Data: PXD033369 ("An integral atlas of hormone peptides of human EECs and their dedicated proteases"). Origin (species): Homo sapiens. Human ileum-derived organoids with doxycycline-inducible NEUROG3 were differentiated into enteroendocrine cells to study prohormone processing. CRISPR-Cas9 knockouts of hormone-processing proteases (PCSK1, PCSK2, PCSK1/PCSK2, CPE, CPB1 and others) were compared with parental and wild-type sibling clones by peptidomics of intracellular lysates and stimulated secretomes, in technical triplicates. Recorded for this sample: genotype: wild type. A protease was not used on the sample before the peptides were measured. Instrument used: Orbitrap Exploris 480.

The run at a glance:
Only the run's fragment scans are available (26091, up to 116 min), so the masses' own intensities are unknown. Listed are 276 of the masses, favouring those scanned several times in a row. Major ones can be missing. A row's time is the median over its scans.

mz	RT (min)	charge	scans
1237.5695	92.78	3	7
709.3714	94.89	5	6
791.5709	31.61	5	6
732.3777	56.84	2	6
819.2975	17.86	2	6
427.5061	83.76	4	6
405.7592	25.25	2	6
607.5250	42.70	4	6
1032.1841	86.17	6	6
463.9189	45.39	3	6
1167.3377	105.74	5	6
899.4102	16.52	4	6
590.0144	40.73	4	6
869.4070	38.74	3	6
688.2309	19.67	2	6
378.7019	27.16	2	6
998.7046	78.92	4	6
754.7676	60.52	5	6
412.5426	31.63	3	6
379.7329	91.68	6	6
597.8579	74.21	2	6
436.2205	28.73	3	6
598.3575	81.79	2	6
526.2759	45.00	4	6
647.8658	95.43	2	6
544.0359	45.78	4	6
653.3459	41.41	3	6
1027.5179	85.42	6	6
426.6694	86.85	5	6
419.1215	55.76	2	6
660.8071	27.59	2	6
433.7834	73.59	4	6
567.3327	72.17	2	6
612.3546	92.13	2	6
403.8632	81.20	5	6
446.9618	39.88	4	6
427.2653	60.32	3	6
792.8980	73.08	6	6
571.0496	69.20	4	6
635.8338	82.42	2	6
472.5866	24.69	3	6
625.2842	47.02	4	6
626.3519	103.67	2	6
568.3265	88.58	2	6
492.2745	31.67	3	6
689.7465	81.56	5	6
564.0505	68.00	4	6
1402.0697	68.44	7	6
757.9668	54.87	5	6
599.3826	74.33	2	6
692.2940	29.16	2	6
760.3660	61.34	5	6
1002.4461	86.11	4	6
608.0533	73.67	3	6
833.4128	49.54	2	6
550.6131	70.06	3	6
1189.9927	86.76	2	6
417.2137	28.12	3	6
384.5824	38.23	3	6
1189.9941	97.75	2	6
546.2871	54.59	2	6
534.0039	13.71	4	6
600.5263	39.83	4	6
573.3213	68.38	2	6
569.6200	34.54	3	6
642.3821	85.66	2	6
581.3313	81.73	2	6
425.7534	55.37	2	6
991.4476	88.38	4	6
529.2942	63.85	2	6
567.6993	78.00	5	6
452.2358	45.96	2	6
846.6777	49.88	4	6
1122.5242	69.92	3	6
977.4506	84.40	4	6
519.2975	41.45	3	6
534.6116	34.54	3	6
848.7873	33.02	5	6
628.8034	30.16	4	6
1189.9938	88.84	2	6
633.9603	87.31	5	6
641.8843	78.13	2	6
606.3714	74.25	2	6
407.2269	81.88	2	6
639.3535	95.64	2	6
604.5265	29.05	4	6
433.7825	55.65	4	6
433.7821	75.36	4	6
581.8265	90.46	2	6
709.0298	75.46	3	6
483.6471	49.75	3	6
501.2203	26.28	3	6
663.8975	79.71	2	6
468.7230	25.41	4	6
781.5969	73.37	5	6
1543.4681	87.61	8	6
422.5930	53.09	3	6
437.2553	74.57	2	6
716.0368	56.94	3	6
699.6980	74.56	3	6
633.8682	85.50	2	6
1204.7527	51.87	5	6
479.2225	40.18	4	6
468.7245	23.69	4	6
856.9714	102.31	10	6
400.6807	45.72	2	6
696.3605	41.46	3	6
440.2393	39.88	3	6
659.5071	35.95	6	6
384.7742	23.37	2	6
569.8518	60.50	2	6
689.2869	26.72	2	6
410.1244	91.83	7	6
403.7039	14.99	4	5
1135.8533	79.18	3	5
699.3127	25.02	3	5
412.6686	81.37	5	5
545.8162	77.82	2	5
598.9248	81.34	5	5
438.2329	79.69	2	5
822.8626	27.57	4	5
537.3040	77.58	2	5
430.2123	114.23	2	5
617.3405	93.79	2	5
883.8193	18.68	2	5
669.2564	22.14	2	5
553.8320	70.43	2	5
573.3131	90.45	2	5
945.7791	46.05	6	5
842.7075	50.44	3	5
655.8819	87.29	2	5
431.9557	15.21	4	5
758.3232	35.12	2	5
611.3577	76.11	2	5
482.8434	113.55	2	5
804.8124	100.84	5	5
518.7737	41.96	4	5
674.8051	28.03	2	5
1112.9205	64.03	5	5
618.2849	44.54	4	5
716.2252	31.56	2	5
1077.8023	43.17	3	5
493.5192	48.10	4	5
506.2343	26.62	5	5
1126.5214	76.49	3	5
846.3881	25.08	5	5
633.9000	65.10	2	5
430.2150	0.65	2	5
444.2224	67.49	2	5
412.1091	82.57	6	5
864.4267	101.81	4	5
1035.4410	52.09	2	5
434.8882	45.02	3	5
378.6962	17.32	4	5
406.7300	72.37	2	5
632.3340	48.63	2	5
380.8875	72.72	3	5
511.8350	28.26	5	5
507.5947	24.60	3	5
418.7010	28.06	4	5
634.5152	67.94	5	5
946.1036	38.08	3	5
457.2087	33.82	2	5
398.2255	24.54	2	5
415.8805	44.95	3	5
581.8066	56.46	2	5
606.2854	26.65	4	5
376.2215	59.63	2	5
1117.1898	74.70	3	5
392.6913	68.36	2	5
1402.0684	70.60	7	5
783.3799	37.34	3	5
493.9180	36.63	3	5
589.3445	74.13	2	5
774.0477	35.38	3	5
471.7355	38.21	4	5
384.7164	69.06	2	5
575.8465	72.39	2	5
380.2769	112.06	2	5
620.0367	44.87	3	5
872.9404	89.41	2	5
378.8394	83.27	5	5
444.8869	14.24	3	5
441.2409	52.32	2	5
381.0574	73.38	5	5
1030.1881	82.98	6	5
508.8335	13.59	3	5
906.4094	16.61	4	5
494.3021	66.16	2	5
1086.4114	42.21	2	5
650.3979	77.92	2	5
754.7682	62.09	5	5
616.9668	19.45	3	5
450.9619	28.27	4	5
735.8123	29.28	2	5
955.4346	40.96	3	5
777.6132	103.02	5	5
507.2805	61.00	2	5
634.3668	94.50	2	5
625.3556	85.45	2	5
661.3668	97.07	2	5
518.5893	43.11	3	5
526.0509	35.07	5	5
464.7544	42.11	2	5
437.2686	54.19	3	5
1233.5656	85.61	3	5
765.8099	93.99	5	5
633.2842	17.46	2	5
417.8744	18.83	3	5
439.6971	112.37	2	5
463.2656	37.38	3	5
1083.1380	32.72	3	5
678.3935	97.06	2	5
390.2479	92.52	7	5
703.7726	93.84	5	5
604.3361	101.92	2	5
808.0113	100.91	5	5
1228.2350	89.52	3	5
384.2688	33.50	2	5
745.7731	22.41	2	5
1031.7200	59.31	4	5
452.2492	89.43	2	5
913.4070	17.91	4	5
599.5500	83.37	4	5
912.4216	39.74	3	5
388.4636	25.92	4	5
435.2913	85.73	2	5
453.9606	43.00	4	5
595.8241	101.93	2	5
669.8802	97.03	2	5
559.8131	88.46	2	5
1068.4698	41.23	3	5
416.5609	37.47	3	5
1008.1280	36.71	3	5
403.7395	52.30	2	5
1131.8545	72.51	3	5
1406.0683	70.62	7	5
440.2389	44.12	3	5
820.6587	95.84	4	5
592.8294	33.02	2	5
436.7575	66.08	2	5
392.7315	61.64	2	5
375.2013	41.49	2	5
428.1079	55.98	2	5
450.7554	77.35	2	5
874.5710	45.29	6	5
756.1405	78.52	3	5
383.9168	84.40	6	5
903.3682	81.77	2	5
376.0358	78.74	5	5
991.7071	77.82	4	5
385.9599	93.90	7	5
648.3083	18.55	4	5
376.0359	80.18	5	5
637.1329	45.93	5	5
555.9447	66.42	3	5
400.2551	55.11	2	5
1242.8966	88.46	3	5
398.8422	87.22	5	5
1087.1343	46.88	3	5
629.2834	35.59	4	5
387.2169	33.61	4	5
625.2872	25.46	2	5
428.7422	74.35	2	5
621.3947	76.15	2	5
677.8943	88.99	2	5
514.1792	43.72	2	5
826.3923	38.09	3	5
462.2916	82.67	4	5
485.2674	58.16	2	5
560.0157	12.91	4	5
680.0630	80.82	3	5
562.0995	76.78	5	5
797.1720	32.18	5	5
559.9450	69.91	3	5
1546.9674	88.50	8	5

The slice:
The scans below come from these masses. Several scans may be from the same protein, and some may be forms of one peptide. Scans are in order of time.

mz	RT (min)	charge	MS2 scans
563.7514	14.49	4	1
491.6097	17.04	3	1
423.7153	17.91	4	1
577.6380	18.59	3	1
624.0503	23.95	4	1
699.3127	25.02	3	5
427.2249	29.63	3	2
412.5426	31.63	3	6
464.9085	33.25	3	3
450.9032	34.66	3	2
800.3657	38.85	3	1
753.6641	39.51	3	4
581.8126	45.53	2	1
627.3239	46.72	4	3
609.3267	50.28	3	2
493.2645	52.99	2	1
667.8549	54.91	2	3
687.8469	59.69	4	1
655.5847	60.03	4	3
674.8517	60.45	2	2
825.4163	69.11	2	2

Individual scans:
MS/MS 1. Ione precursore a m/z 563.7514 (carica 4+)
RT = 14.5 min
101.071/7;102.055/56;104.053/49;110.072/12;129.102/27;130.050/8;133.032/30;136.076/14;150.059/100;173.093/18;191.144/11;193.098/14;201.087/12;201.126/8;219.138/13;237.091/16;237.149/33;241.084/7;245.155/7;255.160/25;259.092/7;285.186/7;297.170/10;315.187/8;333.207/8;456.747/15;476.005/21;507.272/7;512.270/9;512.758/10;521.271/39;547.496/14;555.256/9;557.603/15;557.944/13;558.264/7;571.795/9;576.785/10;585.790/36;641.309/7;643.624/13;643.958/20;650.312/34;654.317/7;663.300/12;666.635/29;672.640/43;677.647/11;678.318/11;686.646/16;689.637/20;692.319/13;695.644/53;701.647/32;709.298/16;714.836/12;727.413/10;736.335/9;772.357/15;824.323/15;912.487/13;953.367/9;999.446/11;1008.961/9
Top hit: AEKRLEGQEEEEDNRDSSM
Confidence: 0.99
From: Chromogranin-A (CHGA, P10645)
Marked peaks:
  101.071 immonium Q
  102.055 immonium E
  104.053 immonium M
  150.059 y1
  173.093 a2
  201.087 b2
  237.091 y2
  241.084 int EE-H2O
  259.092 int EE
  456.747 b8²⁺
  512.270 b9-H2O²⁺
  512.758 b9-NH3²⁺
  521.271 b9²⁺
  576.785 b10-H2O²⁺
  585.790 b10²⁺
  641.309 b11-H2O²⁺
  643.624 b16³⁺
  643.958 b16³⁺+i
  650.312 b11²⁺
  672.640 b17³⁺
  701.647 b18³⁺
  709.298 y6
  714.836 b12²⁺
  727.413 b6
  772.357 b13²⁺
  824.323 y7
  912.487 b8
  953.367 y8
  999.446 b17-H2O²⁺

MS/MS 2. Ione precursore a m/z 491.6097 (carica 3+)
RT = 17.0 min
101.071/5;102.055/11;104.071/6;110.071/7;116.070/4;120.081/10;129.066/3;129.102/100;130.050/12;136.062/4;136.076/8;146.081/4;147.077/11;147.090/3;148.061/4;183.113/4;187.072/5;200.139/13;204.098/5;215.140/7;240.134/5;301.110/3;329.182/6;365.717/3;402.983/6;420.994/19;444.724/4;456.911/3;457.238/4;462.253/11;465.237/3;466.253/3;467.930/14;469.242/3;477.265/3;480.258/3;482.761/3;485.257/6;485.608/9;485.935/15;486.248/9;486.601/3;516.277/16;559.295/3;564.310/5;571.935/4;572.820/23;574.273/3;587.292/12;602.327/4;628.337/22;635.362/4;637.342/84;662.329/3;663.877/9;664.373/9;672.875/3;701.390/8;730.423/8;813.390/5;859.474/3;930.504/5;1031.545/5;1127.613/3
Top hit: AKELTAEKRLEGQ
Confidence: 0.99
From: Chromogranin-A (CHGA, P10645)
Marked peaks:
  101.071 immonium Q
  102.055 immonium E
  129.066 y1-H2O
  130.050 y1-NH3
  147.077 y1
  183.113 b2-NH3
  187.072 y2-NH3
  200.139 b2
  204.098 y2
  215.140 int LT
  329.182 b3
  365.717 y6²⁺
  457.238 y8-NH3²⁺
  467.930 y12³⁺
  485.608 p-H2O³⁺
  485.935 p-NH3³⁺
  516.277 y9²⁺
  564.310 y10-NH3²⁺
  572.820 y10²⁺
  602.327 y5
  628.337 y11-H2O²⁺
  635.362 b11²⁺
  637.342 y11²⁺
  663.877 b12²⁺
  664.373 b12²⁺+i
  701.390 y12²⁺
  730.423 y6
  930.504 y8
  1031.545 y9
  1127.613 y10-NH3

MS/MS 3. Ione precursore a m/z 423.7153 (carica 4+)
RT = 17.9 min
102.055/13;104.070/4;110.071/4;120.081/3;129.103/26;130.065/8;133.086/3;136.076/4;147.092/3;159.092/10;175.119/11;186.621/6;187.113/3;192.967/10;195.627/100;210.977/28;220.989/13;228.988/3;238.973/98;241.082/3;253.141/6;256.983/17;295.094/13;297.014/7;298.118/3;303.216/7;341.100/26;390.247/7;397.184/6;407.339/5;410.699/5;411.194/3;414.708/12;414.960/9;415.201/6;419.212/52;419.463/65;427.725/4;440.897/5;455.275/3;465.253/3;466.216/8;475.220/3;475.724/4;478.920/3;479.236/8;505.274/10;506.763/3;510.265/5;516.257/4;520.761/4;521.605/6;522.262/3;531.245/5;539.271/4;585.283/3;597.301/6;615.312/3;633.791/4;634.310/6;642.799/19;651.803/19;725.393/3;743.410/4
Top hit: EERLSKEWEDSKR
Confidence: 0.99
From: Chromogranin-A (CHGA, P10645)
Marked peaks:
  102.055 a1
  159.092 immonium W
  175.119 y1
  186.621 y3-H2O²⁺
  187.113 y3-NH3²⁺
  195.627 y3²⁺
  241.082 b2-H2O
  253.141 y4²⁺
  303.216 y2
  390.247 y3
  397.184 b3-H2O
  410.699 y6²⁺
  419.212 p-H2O⁴⁺
  419.463 p-NH3⁴⁺
  427.725 b7-H2O²⁺
  466.216 y7-H2O²⁺
  475.220 y7²⁺
  505.274 y4
  510.265 b4-H2O
  520.761 b8-H2O²⁺
  521.605 y12³⁺
  539.271 y8²⁺
  585.283 b9-H2O²⁺
  597.301 b5-H2O
  615.312 b5
  642.799 b10-H2O²⁺
  651.803 b10²⁺
  725.393 b6-H2O
  743.410 b6

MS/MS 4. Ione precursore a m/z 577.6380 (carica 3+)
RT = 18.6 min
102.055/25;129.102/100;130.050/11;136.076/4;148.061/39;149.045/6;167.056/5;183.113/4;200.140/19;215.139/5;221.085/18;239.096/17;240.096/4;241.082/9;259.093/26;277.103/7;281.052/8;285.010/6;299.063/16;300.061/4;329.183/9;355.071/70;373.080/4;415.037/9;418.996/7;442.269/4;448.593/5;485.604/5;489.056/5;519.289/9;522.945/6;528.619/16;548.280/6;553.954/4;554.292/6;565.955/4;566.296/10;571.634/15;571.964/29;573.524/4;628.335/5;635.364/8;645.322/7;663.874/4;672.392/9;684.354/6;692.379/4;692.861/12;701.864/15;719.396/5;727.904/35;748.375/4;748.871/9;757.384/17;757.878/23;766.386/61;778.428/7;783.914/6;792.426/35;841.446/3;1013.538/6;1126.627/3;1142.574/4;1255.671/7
Relative to scan 2, this peptide measures about 258.08 Da heavier. Shared peaks include that scan's b2, b3, b11²⁺ and b12²⁺. Moved by the same mass, divided by the ion's charge: that scan's y9²⁺ to 645.322 (y11²⁺ here), y10²⁺ to 701.864 (y12²⁺ here), y11²⁺ to 766.386 (y13²⁺ here), y12³⁺ to 553.954 (y14³⁺ here).
Top hit: AKELTAEKRLEGQEE
Confidence: 0.99
From: Chromogranin-A (CHGA, P10645)
Marked peaks:
  102.055 immonium E
  130.050 y1-H2O
  148.061 y1
  183.113 b2-NH3
  200.140 b2
  215.139 int LT
  259.093 y2-H2O
  277.103 y2
  329.183 b3
  442.269 b4
  553.954 y14³⁺
  554.292 y14³⁺+i
  571.634 p-H2O³⁺
  571.964 p-NH3³⁺
  635.364 b11²⁺
  645.322 y11²⁺
  663.874 b12²⁺
  692.861 y12-H2O²⁺
  701.864 y12²⁺
  719.396 b13-NH3²⁺
  727.904 b13²⁺
  757.384 y13-H2O²⁺
  757.878 y13-NH3²⁺
  766.386 y13²⁺
  783.914 b14-NH3²⁺
  792.426 b14²⁺

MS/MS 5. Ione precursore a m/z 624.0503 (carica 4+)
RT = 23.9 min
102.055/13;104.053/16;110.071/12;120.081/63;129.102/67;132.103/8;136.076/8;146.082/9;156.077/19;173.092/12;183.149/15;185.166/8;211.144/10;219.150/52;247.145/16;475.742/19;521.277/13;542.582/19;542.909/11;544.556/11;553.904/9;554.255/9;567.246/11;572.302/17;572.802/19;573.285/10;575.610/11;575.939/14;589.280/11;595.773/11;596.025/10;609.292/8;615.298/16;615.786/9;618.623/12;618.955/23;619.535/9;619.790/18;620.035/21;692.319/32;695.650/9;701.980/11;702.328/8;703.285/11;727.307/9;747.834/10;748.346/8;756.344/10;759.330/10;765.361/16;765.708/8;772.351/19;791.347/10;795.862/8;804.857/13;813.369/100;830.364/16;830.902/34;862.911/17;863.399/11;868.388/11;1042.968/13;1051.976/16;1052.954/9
Top hit: AEKRLEGQEEEEDNRDSSMKL
Confidence: 0.90
From: Chromogranin-A (CHGA, P10645)
Marked peaks:
  102.055 immonium E
  104.053 immonium M
  132.103 y1
  173.092 a2
  475.742 y8²⁺
  521.277 b9²⁺
  619.790 p-NH3⁴⁺
  772.351 b13²⁺
  791.347 y13²⁺
  1042.968 b18-H2O²⁺
  1051.976 b18²⁺

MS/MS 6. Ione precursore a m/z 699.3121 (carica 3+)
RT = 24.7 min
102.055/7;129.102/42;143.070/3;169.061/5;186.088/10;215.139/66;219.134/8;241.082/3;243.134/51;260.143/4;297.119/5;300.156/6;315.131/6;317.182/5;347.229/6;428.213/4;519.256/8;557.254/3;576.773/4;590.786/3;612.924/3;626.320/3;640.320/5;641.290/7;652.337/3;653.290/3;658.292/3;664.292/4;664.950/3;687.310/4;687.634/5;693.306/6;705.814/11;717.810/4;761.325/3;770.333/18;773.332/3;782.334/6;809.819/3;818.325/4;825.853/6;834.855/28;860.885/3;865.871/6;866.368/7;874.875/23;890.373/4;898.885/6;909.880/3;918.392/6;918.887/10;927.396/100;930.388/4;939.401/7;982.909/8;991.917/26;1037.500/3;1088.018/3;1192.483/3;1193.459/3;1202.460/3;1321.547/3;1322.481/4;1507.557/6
Top hit: LEGQEEEEDNRDSSMKLS
Confidence: 0.99
From: Chromogranin-A (CHGA, P10645)
Marked peaks:
  102.055 immonium E
  186.088 int GQ
  215.139 a2
  219.134 y2
  243.134 b2
  260.143 int MK
  297.119 int EGQ-H2O
  300.156 b3
  315.131 int EGQ
  347.229 y3
  428.213 b4
  519.256 y9²⁺
  557.254 b5
  576.773 y10²⁺
  641.290 y11²⁺
  652.337 y6
  693.306 p-H2O³⁺
  705.814 y12²⁺
  761.325 y13-H2O²⁺
  770.333 y13²⁺
  825.853 y14-H2O²⁺
  834.855 y14²⁺
  890.373 y15-NH3²⁺
  898.885 y15²⁺
  918.392 y16-H2O²⁺
  918.887 y16-NH3²⁺
  927.396 y16²⁺
  930.388 b16-H2O²⁺
  939.401 b16²⁺
  982.909 y17-H2O²⁺
  991.917 y17²⁺
  1037.500 y9

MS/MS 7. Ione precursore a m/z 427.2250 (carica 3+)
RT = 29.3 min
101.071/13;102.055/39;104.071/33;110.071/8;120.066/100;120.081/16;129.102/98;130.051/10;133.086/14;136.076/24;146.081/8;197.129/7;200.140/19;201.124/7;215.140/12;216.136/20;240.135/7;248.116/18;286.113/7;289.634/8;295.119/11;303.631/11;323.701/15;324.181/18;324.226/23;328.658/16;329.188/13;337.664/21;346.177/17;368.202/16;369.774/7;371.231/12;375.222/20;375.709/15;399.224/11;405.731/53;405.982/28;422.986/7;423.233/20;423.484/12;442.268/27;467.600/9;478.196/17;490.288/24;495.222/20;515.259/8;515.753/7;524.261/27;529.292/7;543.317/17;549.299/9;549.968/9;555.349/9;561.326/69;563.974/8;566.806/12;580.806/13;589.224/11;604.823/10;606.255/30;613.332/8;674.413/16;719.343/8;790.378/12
Top hit: SKM[Oxidation]DQLAKELT
Confidence: 0.99
From: Chromogranin-A (CHGA, P10645)
Marked peaks:
  101.071 immonium Q
  102.055 y1-H2O
  120.066 y1
  215.140 y2-H2O
  216.136 b2
  295.119 b5-NH3²⁺
  303.631 b5²⁺
  371.231 int KEL
  442.268 int LAKE
  478.196 b4
  490.288 y4
  515.259 b9-H2O²⁺
  515.753 b9-NH3²⁺
  524.261 b9²⁺
  543.317 y5-H2O
  561.326 y5
  580.806 b10²⁺
  589.224 b5-NH3
  606.255 b5
  674.413 y6
  719.343 b6
  790.378 b7

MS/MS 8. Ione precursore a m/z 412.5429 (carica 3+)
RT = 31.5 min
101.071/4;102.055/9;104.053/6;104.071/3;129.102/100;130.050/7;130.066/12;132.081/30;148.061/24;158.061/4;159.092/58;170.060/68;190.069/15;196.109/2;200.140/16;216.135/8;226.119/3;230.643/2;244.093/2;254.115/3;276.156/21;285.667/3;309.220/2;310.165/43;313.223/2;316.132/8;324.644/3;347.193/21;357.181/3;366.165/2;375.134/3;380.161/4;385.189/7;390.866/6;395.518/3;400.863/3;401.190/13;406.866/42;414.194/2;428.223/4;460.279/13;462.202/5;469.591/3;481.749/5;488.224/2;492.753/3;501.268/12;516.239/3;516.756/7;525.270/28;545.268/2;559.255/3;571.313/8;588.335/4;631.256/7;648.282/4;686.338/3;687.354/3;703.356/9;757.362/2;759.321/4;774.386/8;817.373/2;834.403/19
Top hit: WSKMDQLAKE
Confidence: 0.99
From: Chromogranin-A (CHGA, P10645)
Marked peaks:
  101.071 immonium Q
  102.055 immonium E
  104.053 immonium M
  130.050 y1-H2O
  148.061 y1
  159.092 immonium W
  200.140 int AK
  216.135 int SK
  230.643 y4²⁺
  244.093 int DQ
  276.156 y2
  285.667 y5-H2O²⁺
  313.223 int LAK
  316.132 b5-NH3²⁺
  324.644 b5²⁺
  347.193 y3
  375.134 int MDQ
  380.161 b6-NH3²⁺
  385.189 b3-NH3
  406.866 p-NH3³⁺
  460.279 y4
  462.202 int SKMD
  481.749 y8²⁺
  516.756 y9-NH3²⁺
  525.270 y9²⁺
  571.313 y5-NH3
  588.335 y5
  631.256 b5-NH3
  648.282 b5
  686.338 y6-NH3
  703.356 y6
  759.321 b6-NH3
  817.373 y7-NH3
  834.403 y7

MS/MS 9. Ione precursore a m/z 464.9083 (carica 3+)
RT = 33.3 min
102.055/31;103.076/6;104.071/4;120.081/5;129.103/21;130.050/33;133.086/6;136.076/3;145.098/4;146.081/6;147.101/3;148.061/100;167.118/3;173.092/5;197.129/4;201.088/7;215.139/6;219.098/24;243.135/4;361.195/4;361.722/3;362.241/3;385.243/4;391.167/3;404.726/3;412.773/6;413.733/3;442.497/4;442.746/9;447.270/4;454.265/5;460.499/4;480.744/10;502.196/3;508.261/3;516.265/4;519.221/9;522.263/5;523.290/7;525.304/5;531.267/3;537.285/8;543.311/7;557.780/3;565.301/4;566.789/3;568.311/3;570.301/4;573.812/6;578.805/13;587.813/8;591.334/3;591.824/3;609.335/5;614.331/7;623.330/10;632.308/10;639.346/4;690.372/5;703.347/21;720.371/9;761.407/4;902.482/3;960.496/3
Top hit: KM[Oxidation]DQLAKELTAE
Confidence: 0.99
From: Chromogranin-A (CHGA, P10645)
Marked peaks:
  102.055 immonium E
  130.050 y1-H2O
  145.098 int TA-CO
  148.061 y1
  173.092 int TA
  197.129 int LT-H2O
  201.088 y2-H2O
  215.139 int LT
  219.098 y2
  243.135 int EL
  391.167 b3
  480.744 b8²⁺
  502.196 b4-NH3
  519.221 b4
  537.285 b9²⁺
  568.311 b5-CH4SO
  578.805 b10-H2O²⁺
  587.813 b10²⁺
  614.331 b11-H2O²⁺
  623.330 b11²⁺
  632.308 b5
  639.346 b6-CH4SO
  690.372 y6
  703.347 b6
  761.407 y7

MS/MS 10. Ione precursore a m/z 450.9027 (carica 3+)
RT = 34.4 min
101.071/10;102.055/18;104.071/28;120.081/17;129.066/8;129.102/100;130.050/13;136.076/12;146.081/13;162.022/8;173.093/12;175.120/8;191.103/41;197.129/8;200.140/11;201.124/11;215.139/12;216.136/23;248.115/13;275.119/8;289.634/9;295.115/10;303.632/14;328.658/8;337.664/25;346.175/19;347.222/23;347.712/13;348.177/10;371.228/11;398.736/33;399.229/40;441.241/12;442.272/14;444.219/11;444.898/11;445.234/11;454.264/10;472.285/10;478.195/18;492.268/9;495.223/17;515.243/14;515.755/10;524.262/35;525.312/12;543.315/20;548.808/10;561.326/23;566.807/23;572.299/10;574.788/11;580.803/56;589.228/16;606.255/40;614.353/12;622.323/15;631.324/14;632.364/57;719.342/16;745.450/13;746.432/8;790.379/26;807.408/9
Relative to scan 7, this peptide measures about 71.03 Da heavier. Recurring here: scan 7's b2, b4, b5, b5²⁺, b6, b7, b9²⁺ and b10²⁺. Shifted by that mass: scan 7's y1 to 191.103 (y2 here), y4 to 561.326 (y5 here), y5 to 632.364 (y6 here), y6 to 745.450 (y7 here).
Top hit: SKM[Oxidation]DQLAKELTA
Confidence: 0.99
From: Chromogranin-A (CHGA, P10645)
Marked peaks:
  101.071 immonium Q
  102.055 immonium E
  173.093 y2-H2O
  191.103 y2
  197.129 int LT-H2O
  200.140 int AK
  215.139 int LT
  216.136 b2
  295.115 b5-NH3²⁺
  303.632 b5²⁺
  371.228 int KEL
  444.898 p-H2O³⁺
  445.234 p-NH3³⁺
  478.195 b4
  515.755 b9-NH3²⁺
  524.262 b9²⁺
  543.315 y5-H2O
  561.326 y5
  580.803 b10²⁺
  589.228 b5-NH3
  606.255 b5
  614.353 y6-H2O
  622.323 b11-H2O²⁺
  631.324 b11²⁺
  632.364 y6
  719.342 b6
  745.450 y7
  790.379 b7

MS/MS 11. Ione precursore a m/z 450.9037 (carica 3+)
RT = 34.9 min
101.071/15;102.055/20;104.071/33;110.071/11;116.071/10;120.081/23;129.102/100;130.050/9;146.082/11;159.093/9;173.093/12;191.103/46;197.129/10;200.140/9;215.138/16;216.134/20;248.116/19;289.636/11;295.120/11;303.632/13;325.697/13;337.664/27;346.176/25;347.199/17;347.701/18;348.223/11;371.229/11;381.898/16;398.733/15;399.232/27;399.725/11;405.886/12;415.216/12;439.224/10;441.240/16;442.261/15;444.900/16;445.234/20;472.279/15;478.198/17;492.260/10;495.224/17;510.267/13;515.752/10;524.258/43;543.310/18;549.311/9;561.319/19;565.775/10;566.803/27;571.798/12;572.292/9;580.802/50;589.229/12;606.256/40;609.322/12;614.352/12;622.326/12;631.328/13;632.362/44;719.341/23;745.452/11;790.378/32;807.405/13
Same precursor as scan 10. The peaks in common include that scan's b7, b9²⁺, b10²⁺, b11²⁺, y2, y5, y6 and y7.
Top hit: SKM[Oxidation]DQLAKELTA
Confidence: 0.99
From: Chromogranin-A (CHGA, P10645)
Marked peaks:
  101.071 immonium Q
  102.055 immonium E
  173.093 y2-H2O
  191.103 y2
  197.129 int LT-H2O
  200.140 int AK
  215.138 int LT
  216.134 b2
  295.120 b5-NH3²⁺
  303.632 b5²⁺
  371.229 int KEL
  415.216 y4-H2O
  444.900 p-H2O³⁺
  445.234 p-H2O³⁺+i
  472.279 int KELT
  478.198 b4
  515.752 b9-NH3²⁺
  524.258 b9²⁺
  543.310 y5-H2O
  561.319 y5
  571.798 b10-H2O²⁺
  572.292 b10-NH3²⁺
  580.802 b10²⁺
  589.229 b5-NH3
  606.256 b5
  614.352 y6-H2O
  622.326 b11-H2O²⁺
  631.328 b11²⁺
  632.362 y6
  719.341 b6
  745.452 y7
  790.378 b7

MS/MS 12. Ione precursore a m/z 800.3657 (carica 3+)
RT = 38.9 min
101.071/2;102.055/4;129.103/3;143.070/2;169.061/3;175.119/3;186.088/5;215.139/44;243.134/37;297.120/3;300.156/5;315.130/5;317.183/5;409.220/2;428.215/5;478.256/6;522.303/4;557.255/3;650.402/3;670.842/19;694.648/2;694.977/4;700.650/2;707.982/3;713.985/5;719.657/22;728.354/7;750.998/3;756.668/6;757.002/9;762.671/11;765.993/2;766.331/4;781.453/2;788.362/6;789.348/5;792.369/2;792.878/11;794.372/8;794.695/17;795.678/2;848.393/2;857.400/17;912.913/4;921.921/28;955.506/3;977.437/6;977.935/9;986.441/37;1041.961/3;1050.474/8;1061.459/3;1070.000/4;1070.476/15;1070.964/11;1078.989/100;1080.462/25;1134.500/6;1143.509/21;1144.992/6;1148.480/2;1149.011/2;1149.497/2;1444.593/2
Compared with scan 6, the neutral mass is about 303.16 Da heavier. The peaks in common include that scan's b2, b3, b4 and b5. Moved by the same mass, divided by the ion's charge: that scan's y2 to 522.303 (y4 here), y3 to 650.402 (y5 here), y6 to 955.506 (y8 here), y9²⁺ to 670.842 (y11²⁺ here), y10²⁺ to 728.354 (y12²⁺ here).
Top hit: LEGQEEEEDNRDSSMKLSFR
Confidence: 0.99
From: Chromogranin-A (CHGA, P10645)
Marked peaks:
  101.071 immonium Q
  102.055 immonium E
  175.119 y1
  186.088 int GQ
  215.139 a2
  243.134 b2
  297.120 int EGQ-H2O
  300.156 b3
  315.130 int EGQ
  409.220 y3
  428.215 b4
  478.256 y8²⁺
  522.303 y4
  557.255 b5
  650.402 y5
  670.842 y11²⁺
  700.650 y17³⁺
  719.657 y18³⁺
  728.354 y12²⁺
  762.671 y19³⁺
  792.878 y13²⁺
  794.695 p-NH3³⁺
  848.393 y14-H2O²⁺
  857.400 y14²⁺
  912.913 y15-H2O²⁺
  921.921 y15²⁺
  955.506 y8
  977.437 y16-H2O²⁺
  977.935 y16-NH3²⁺
  986.441 y16²⁺
  1041.961 y17-NH3²⁺
  1050.474 y17²⁺
  1070.476 y18-NH3²⁺
  1078.989 y18²⁺
  1134.500 y19-H2O²⁺
  1143.509 y19²⁺
  1444.593 b12

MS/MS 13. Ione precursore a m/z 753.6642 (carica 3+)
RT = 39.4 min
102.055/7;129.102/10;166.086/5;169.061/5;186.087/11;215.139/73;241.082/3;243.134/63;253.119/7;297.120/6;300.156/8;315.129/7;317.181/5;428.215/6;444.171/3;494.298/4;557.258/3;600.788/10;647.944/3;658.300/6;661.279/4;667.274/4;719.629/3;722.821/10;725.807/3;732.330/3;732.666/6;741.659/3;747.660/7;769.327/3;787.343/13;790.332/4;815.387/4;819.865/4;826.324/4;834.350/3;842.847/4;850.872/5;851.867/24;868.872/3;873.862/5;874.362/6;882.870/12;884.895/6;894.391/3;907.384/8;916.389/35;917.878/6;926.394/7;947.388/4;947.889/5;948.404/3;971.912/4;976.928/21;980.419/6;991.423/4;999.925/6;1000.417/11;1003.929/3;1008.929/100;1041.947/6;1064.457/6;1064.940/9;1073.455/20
Against scan 12, this peptide measures about 140.10 Da lighter. The peaks in common include that scan's b2, b3, b4 and b5. Shifted by that mass, divided by the ion's charge: scan 12's y11²⁺ to 600.788 (y10²⁺ here), y12²⁺ to 658.300 (y11²⁺ here), y13²⁺ to 722.821 (y12²⁺ here), y14²⁺ to 787.343 (y13²⁺ here), y15²⁺ to 851.867 (y14²⁺ here).
Top hit: LEGQEEEEDNRDSSM[Oxidation]KLSF
Confidence: 0.99
From: Chromogranin-A (CHGA, P10645)
Marked peaks:
  102.055 immonium E
  166.086 y1
  186.087 int GQ
  215.139 a2
  243.134 b2
  253.119 y2
  297.120 int EGQ-H2O
  300.156 b3
  315.129 int EGQ
  428.215 b4
  444.171 int EGQE
  494.298 y4
  557.258 b5
  600.788 y10²⁺
  658.300 y11²⁺
  722.821 y12²⁺
  732.330 p-CH4SO³⁺
  732.666 p-CH4SO³⁺+i
  747.660 p-H2O³⁺
  787.343 y13²⁺
  819.865 y14-CH4SO²⁺
  851.867 y14²⁺
  907.384 y15-H2O²⁺
  916.389 y15²⁺
  947.388 b16²⁺
  947.889 b16²⁺+i
  971.912 y16-NH3²⁺
  976.928 y17-CH4SO²⁺
  980.419 y16²⁺
  999.925 y17-H2O²⁺
  1000.417 y17-NH3²⁺
  1003.929 b17²⁺
  1008.929 y17²⁺
  1064.940 y18-NH3²⁺
  1073.455 y18²⁺

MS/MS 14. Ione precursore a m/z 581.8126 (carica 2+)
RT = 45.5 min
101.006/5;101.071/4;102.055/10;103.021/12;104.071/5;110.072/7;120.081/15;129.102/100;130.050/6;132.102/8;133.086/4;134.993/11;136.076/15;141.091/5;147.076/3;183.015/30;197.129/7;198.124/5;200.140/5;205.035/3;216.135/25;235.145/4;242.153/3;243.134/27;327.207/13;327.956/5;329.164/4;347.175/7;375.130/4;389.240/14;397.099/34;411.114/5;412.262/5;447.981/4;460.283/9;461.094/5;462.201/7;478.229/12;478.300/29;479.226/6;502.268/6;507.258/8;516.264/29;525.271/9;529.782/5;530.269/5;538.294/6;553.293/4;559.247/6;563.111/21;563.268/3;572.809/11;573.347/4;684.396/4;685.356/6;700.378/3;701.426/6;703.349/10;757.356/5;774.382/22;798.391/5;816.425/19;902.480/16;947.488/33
Top hit: SKMDQLAKEL
Confidence: 0.99
From: Chromogranin-A (CHGA, P10645)
Marked peaks:
  101.071 immonium Q
  102.055 immonium E
  132.102 y1
  198.124 b2-H2O
  216.135 b2
  243.134 y2-H2O
  329.164 b3-H2O
  347.175 b3
  389.240 y3
  460.283 y4
  462.201 b4
  507.258 b9-H2O²⁺
  516.264 b9²⁺
  529.782 y9-NH3²⁺
  538.294 y9²⁺
  572.809 p-H2O²⁺
  684.396 y6-NH3
  701.426 y6
  703.349 b6
  757.356 b7-NH3
  774.382 b7
  902.480 b8
  947.488 y8

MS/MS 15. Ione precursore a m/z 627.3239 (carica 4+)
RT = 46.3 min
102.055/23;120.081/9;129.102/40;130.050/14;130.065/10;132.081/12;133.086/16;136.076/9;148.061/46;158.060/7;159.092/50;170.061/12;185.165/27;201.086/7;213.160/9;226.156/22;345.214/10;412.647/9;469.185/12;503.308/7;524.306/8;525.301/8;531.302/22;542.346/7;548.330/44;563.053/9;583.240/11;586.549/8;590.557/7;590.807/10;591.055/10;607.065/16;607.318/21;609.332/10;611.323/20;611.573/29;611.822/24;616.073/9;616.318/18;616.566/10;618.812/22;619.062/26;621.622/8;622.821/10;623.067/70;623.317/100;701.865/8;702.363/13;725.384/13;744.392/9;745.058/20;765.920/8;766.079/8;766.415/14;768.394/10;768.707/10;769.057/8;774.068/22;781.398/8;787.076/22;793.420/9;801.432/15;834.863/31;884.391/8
Top hit: WSKM[Oxidation]DQLAKELTAEKRLEGQE
Confidence: 0.90
From: Chromogranin-A (CHGA, P10645)
Marked peaks:
  102.055 immonium E
  130.050 y1-H2O
  148.061 y1
  159.092 immonium W
  611.323 p-CH4SO⁴⁺
  611.573 p-CH4SO⁴⁺+i
  611.822 p-CH4SO⁴⁺+2i
  622.821 p-H2O⁴⁺
  623.067 p-NH3⁴⁺
  623.317 p-NH3⁴⁺+i
  701.865 y12²⁺
  702.363 y18³⁺
  725.384 b18³⁺
  744.392 b19³⁺
  745.058 y19³⁺
  765.920 y13²⁺
  766.415 y13²⁺+i
  774.068 y20³⁺
  787.076 b20³⁺
  801.432 y14²⁺

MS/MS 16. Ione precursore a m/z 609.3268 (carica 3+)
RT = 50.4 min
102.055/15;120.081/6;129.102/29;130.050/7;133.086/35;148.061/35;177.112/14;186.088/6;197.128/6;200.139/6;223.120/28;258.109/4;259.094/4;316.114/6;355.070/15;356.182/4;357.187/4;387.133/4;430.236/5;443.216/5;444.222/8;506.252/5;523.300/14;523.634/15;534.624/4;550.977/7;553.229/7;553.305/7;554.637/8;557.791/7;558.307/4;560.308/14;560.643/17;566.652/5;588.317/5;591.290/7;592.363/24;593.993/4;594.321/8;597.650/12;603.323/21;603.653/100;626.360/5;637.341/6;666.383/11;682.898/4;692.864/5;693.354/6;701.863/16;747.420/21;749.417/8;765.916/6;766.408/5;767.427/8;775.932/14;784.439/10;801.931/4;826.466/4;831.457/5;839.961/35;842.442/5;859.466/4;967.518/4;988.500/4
Compared with scan 15, the neutral mass is about 680.31 Da lighter. The peaks in common include scan 15's y1, y12²⁺ and y13²⁺.
Top hit: [Gln->pyro-Glu]-QLAKELTAEKRLEGQE
Confidence: 0.99
From: Chromogranin-A (CHGA, P10645)
Marked peaks:
  102.055 immonium E
  130.050 y1-H2O
  148.061 y1
  186.088 int GQ
  197.128 a2
  200.139 int AK
  258.109 y2-H2O
  259.094 y2-NH3
  316.114 y3-NH3
  357.187 y6-H2O²⁺
  430.236 y7²⁺
  534.624 y14³⁺
  603.323 p-H2O³⁺
  603.653 p-NH3³⁺
  626.360 b11²⁺
  637.341 y11²⁺
  666.383 b6
  682.898 b12²⁺
  692.864 y12-H2O²⁺
  693.354 y12-NH3²⁺
  701.863 y12²⁺
  747.420 b13²⁺
  749.417 b7-H2O
  765.916 y13²⁺
  767.427 b7
  775.932 b14²⁺
  839.961 b15²⁺
  842.442 y7-NH3
  859.466 y7
  967.518 b9
  988.500 y8

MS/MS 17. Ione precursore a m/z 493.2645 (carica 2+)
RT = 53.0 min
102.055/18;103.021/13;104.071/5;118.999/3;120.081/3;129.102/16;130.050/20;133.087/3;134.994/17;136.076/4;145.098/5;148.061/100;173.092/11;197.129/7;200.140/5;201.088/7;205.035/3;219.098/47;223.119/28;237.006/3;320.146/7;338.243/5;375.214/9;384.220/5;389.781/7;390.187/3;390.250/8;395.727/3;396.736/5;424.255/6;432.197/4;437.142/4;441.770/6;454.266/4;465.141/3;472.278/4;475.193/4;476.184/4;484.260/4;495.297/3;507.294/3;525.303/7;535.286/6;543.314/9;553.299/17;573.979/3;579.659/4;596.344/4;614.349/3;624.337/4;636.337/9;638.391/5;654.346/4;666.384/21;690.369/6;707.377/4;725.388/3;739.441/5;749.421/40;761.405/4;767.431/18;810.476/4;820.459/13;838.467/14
Compared with scan 16, the neutral mass is about 840.44 Da lighter. Shared peaks include scan 16's b6, b7 and y1.
Top hit: [Gln->pyro-Glu]-QLAKELTAE
Confidence: 0.99
From: Chromogranin-A (CHGA, P10645)
Marked peaks:
  102.055 immonium E
  130.050 y1-H2O
  145.098 int TA-CO
  148.061 y1
  173.092 int TA
  197.129 a2
  200.140 int AK
  201.088 y2-H2O
  219.098 y2
  320.146 y3
  375.214 b7-H2O²⁺
  384.220 b7²⁺
  424.255 b4
  472.278 int KELT
  484.260 p-H2O²⁺
  525.303 a5
  535.286 b5-H2O
  553.299 b5
  638.391 a6
  666.384 b6
  690.369 y6
  739.441 a7
  749.421 b7-H2O
  761.405 y7
  767.431 b7
  810.476 a8
  820.459 b8-H2O
  838.467 b8

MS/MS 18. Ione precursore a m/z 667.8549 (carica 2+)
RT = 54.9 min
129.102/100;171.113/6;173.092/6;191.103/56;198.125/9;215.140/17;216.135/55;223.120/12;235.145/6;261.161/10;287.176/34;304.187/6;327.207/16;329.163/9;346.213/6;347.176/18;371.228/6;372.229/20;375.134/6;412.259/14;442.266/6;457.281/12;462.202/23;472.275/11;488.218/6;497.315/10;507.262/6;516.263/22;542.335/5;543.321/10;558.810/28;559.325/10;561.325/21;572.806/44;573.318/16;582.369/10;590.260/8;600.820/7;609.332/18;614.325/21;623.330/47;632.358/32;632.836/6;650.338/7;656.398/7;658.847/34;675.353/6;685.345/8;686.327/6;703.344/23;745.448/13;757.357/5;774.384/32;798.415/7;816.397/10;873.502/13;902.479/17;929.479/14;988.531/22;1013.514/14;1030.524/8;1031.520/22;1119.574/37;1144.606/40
Compared with scan 10, this peptide measures about 15.99 Da lighter. Shared peaks include that scan's b2, y2, y5, y6 and y7. Shifted by that mass, divided by the ion's charge: that scan's b4 to 462.202, b5 to 590.260, b6 to 703.344, b7 to 774.384, b9²⁺ to 516.263.
Top hit: SKMDQLAKELTA
Confidence: 0.99
From: Chromogranin-A (CHGA, P10645)
Marked peaks:
  173.092 y2-H2O
  191.103 y2
  198.125 b2-H2O
  215.140 int LT
  216.135 b2
  304.187 y3
  329.163 b3-H2O
  347.176 b3
  371.228 int KEL
  375.134 int MDQ
  442.266 int LAKE
  462.202 b4
  472.275 int KELT
  488.218 int MDQL
  507.262 b9-H2O²⁺
  516.263 b9²⁺
  561.325 y5
  572.806 b10²⁺
  590.260 b5
  614.325 b11-H2O²⁺
  623.330 b11²⁺
  632.358 y6
  658.847 p-H2O²⁺
  675.353 a6
  703.344 b6
  745.448 y7
  757.357 b7-NH3
  774.384 b7
  873.502 y8
  902.479 b8
  988.531 y9
  1013.514 b9-H2O
  1031.520 b9
  1119.574 y10
  1144.606 b10

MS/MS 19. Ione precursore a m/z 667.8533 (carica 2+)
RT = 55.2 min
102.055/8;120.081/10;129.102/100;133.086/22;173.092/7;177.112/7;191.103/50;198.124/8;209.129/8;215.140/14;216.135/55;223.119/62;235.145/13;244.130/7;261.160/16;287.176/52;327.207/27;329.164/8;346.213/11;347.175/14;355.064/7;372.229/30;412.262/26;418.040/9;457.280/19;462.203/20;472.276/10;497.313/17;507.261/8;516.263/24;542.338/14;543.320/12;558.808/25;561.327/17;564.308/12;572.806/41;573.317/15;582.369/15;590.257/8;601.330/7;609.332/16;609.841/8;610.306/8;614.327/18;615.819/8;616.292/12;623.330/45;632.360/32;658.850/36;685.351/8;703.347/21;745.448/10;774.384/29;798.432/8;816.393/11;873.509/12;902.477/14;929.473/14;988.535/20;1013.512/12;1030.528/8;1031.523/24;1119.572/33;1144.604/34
Same precursor as scan 18 and at about the same time. The peaks in common include that scan's b11²⁺, y2, y5, y6, y7, y8, y9 and y10.
Top hit: SKMDQLAKELTA
Confidence: 0.99
From: Chromogranin-A (CHGA, P10645)
Marked peaks:
  102.055 immonium E
  173.092 y2-H2O
  191.103 y2
  198.124 b2-H2O
  215.140 int LT
  216.135 b2
  329.164 b3-H2O
  347.175 b3
  462.203 b4
  472.276 int KELT
  507.261 b9-H2O²⁺
  516.263 b9²⁺
  543.320 y5-H2O
  561.327 y5
  572.806 b10²⁺
  590.257 b5
  614.327 b11-H2O²⁺
  615.819 y11-NH3²⁺
  623.330 b11²⁺
  632.360 y6
  658.850 p-H2O²⁺
  703.347 b6
  745.448 y7
  774.384 b7
  873.509 y8
  902.477 b8
  988.535 y9
  1013.512 b9-H2O
  1031.523 b9
  1119.572 y10
  1144.604 b10

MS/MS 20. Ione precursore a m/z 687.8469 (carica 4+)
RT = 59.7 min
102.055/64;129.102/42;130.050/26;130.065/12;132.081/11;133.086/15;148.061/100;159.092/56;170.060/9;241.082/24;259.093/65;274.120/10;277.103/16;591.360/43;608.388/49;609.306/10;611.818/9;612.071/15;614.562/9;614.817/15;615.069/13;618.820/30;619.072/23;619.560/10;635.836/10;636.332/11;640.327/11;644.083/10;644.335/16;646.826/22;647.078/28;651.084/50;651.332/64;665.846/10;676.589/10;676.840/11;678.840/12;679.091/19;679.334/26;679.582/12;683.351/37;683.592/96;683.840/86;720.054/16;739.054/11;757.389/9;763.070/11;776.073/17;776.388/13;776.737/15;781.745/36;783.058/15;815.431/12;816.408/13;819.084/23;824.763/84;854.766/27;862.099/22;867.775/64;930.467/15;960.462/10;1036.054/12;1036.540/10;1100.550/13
Relative to scan 15, this peptide measures about 242.09 Da heavier. The peaks in common include that scan's y1. Moved by the same mass, divided by the ion's charge: that scan's b20³⁺ to 867.775 (b22³⁺ here), y18³⁺ to 783.058 (y20³⁺ here), y20³⁺ to 854.766 (y22³⁺ here).
Top hit: WSKMDQLAKELTAEKRLEGQEEE
Confidence: 0.99
From: Chromogranin-A (CHGA, P10645)
Marked peaks:
  102.055 immonium E
  130.050 y1-H2O
  148.061 y1
  159.092 immonium W
  259.093 y2-H2O
  274.120 b2
  277.103 y2
  609.306 b10²⁺
  665.846 b11²⁺
  683.351 p-H2O⁴⁺
  683.592 p-NH3⁴⁺
  683.840 p-NH3⁴⁺+i
  720.054 b18³⁺
  739.054 b19³⁺
  757.389 y13-H2O²⁺
  781.745 b20³⁺
  783.058 y20³⁺
  816.408 b14²⁺
  824.763 b21³⁺
  854.766 y22³⁺
  867.775 b22³⁺
  930.467 y16²⁺
  960.462 b8

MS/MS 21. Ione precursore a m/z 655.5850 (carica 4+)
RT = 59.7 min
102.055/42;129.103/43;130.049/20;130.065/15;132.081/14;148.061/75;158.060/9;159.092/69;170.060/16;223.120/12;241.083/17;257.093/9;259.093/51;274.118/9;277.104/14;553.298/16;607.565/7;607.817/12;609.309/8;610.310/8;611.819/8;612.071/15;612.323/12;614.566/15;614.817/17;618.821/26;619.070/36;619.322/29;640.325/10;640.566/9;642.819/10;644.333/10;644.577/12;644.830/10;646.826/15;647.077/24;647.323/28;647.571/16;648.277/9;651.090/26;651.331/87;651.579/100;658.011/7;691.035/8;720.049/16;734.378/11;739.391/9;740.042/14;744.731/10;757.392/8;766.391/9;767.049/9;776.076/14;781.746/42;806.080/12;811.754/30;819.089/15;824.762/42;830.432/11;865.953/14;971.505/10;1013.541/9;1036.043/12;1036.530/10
Against scan 20, this peptide measures about 129.05 Da lighter. Recurring here: that scan's b2, b10²⁺, b18³⁺, b20³⁺, b21³⁺, y1 and y2. Moved by the same mass, divided by the ion's charge: scan 20's y16²⁺ to 865.953 (y15²⁺ here), y20³⁺ to 740.042 (y19³⁺ here), y22³⁺ to 811.754 (y21³⁺ here).
Top hit: WSKMDQLAKELTAEKRLEGQEE
Confidence: 0.99
From: Chromogranin-A (CHGA, P10645)
Marked peaks:
  102.055 immonium E
  130.049 y1-H2O
  148.061 y1
  159.092 immonium W
  259.093 y2-H2O
  274.118 b2
  277.104 y2
  609.309 b10²⁺
  648.277 b5
  651.090 p-H2O⁴⁺
  651.331 p-NH3⁴⁺
  651.579 p-NH3⁴⁺+i
  658.011 y17³⁺
  720.049 b18³⁺
  740.042 y19³⁺
  757.392 y13-H2O²⁺
  766.391 y13²⁺
  781.746 b20³⁺
  811.754 y21³⁺
  824.762 b21³⁺
  830.432 y14²⁺
  865.953 y15²⁺

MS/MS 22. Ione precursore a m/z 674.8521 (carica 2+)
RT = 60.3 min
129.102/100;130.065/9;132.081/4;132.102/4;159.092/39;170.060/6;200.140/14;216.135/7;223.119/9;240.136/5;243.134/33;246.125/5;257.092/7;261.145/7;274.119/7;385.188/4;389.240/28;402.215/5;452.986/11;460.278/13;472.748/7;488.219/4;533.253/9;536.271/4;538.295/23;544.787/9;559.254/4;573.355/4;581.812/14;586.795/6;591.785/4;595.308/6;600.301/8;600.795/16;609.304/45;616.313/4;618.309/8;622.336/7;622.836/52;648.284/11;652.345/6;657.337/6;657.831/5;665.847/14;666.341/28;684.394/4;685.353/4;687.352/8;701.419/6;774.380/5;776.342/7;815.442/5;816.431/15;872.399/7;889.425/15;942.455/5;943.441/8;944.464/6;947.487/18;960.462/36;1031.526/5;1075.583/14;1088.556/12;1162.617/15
Against scan 8, this peptide measures about 113.08 Da heavier. Shared peaks include scan 8's b5. Shifted by that mass: that scan's y1 to 261.145 (y2 here), y2 to 389.240 (y3 here), y3 to 460.278 (y4 here), y4 to 573.355 (y5 here), y5 to 701.419 (y6 here).
Top hit: WSKMDQLAKEL
Confidence: 0.99
From: Chromogranin-A (CHGA, P10645)
Marked peaks:
  132.102 y1
  159.092 immonium W
  200.140 int AK
  216.135 int SK
  243.134 y2-H2O
  246.125 a2
  261.145 y2
  274.119 b2
  385.188 b3-NH3
  389.240 y3
  402.215 b3
  460.278 y4
  488.219 int MDQL
  533.253 b4
  536.271 b9-NH3²⁺
  538.295 y9²⁺
  544.787 b9²⁺
  573.355 y5
  581.812 y10²⁺
  600.301 b10-H2O²⁺
  600.795 b10-NH3²⁺
  609.304 b10²⁺
  648.284 b5
  665.847 p-H2O²⁺
  666.341 p-NH3²⁺
  684.394 y6-NH3
  701.419 y6
  776.342 b6
  872.399 b7-NH3
  889.425 b7
  942.455 b8-H2O
  943.441 b8-NH3
  947.487 y8
  960.462 b8
  1075.583 y9
  1088.556 b9
  1162.617 y10

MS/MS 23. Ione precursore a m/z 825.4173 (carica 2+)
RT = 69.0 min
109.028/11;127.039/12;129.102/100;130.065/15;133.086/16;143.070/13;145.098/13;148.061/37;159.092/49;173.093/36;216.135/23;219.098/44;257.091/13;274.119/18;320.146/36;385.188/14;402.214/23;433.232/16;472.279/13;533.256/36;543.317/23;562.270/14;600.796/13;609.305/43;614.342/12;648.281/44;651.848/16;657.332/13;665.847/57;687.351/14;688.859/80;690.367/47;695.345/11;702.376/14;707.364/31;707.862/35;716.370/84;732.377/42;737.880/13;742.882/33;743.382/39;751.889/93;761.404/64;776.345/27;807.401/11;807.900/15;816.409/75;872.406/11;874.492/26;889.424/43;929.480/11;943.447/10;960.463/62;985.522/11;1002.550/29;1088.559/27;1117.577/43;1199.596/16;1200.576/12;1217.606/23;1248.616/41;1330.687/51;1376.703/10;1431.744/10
Compared with scan 22, the neutral mass is about 301.13 Da heavier. Shared peaks include that scan's b3, b4, b5, b6, b7, b8, b9 and b10²⁺. Shifted by that mass: scan 22's y1 to 433.232 (y4 here), y2 to 562.270 (y5 here), y3 to 690.367 (y6 here), y4 to 761.404 (y7 here), y5 to 874.492 (y8 here).
Top hit: WSKMDQLAKELTAE
Confidence: 0.99
From: Chromogranin-A (CHGA, P10645)
Marked peaks:
  145.098 int TA-CO
  148.061 y1
  159.092 immonium W
  173.093 int TA
  216.135 int SK
  219.098 y2
  274.119 b2
  320.146 y3
  385.188 b3-NH3
  402.214 b3
  433.232 y4
  472.279 int KELT
  533.256 b4
  562.270 y5
  600.796 b10-NH3²⁺
  609.305 b10²⁺
  648.281 b5
  657.332 b11-NH3²⁺
  665.847 b11²⁺
  688.859 y12²⁺
  690.367 y6
  707.364 b12-H2O²⁺
  707.862 b12-NH3²⁺
  716.370 b12²⁺
  732.377 y13²⁺
  742.882 b13-H2O²⁺
  743.382 b13-H2O²⁺+i
  751.889 b13²⁺
  761.404 y7
  776.345 b6
  816.409 p-H2O²⁺
  872.406 b7-NH3
  874.492 y8
  889.424 b7
  960.463 b8
  985.522 y9-NH3
  1002.550 y9
  1088.559 b9
  1117.577 y10
  1199.596 b10-H2O
  1200.576 b10-NH3
  1217.606 b10
  1248.616 y11
  1330.687 b11
  1376.703 y12
  1431.744 b12

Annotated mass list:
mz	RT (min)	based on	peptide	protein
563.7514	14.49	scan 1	AEKRLEGQEEEEDNRDSSM	CHGA
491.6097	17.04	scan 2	AKELTAEKRLEGQ	CHGA
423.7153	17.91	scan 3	EERLSKEWEDSKR	CHGA
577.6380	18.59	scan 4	AKELTAEKRLEGQEE	CHGA
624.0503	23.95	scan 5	AEKRLEGQEEEEDNRDSSMKL	CHGA
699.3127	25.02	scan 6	LEGQEEEEDNRDSSMKLS	CHGA
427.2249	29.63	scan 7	SKM[Oxidation]DQLAKELT	CHGA
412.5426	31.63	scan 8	WSKMDQLAKE	CHGA
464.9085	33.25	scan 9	KM[Oxidation]DQLAKELTAE	CHGA
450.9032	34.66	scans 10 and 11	SKM[Oxidation]DQLAKELTA	CHGA
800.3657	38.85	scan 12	LEGQEEEEDNRDSSMKLSFR	CHGA
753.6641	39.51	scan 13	LEGQEEEEDNRDSSM[Oxidation]KLSF	CHGA
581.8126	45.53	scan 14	SKMDQLAKEL	CHGA
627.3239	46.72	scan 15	WSKM[Oxidation]DQLAKELTAEKRLEGQE	CHGA
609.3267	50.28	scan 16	[Gln->pyro-Glu]-QLAKELTAEKRLEGQE	CHGA
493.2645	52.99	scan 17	[Gln->pyro-Glu]-QLAKELTAE	CHGA
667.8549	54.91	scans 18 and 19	SKMDQLAKELTA	CHGA
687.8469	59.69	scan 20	WSKMDQLAKELTAEKRLEGQEEE	CHGA
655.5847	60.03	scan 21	WSKMDQLAKELTAEKRLEGQEE	CHGA
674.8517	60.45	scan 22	WSKMDQLAKEL	CHGA
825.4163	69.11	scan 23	WSKMDQLAKELTAE	CHGA

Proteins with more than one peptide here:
- Scans 1, 2, 3, 4, 5, 6, 7, 8, 9, 10, 11, 12, 13, 14, 15, 16, 17, 18, 19, 20, 21, 22 and 23: 20 peptides of Chromogranin-A (CHGA, P10645). These scans cover residues 329-377 of its 457 residues.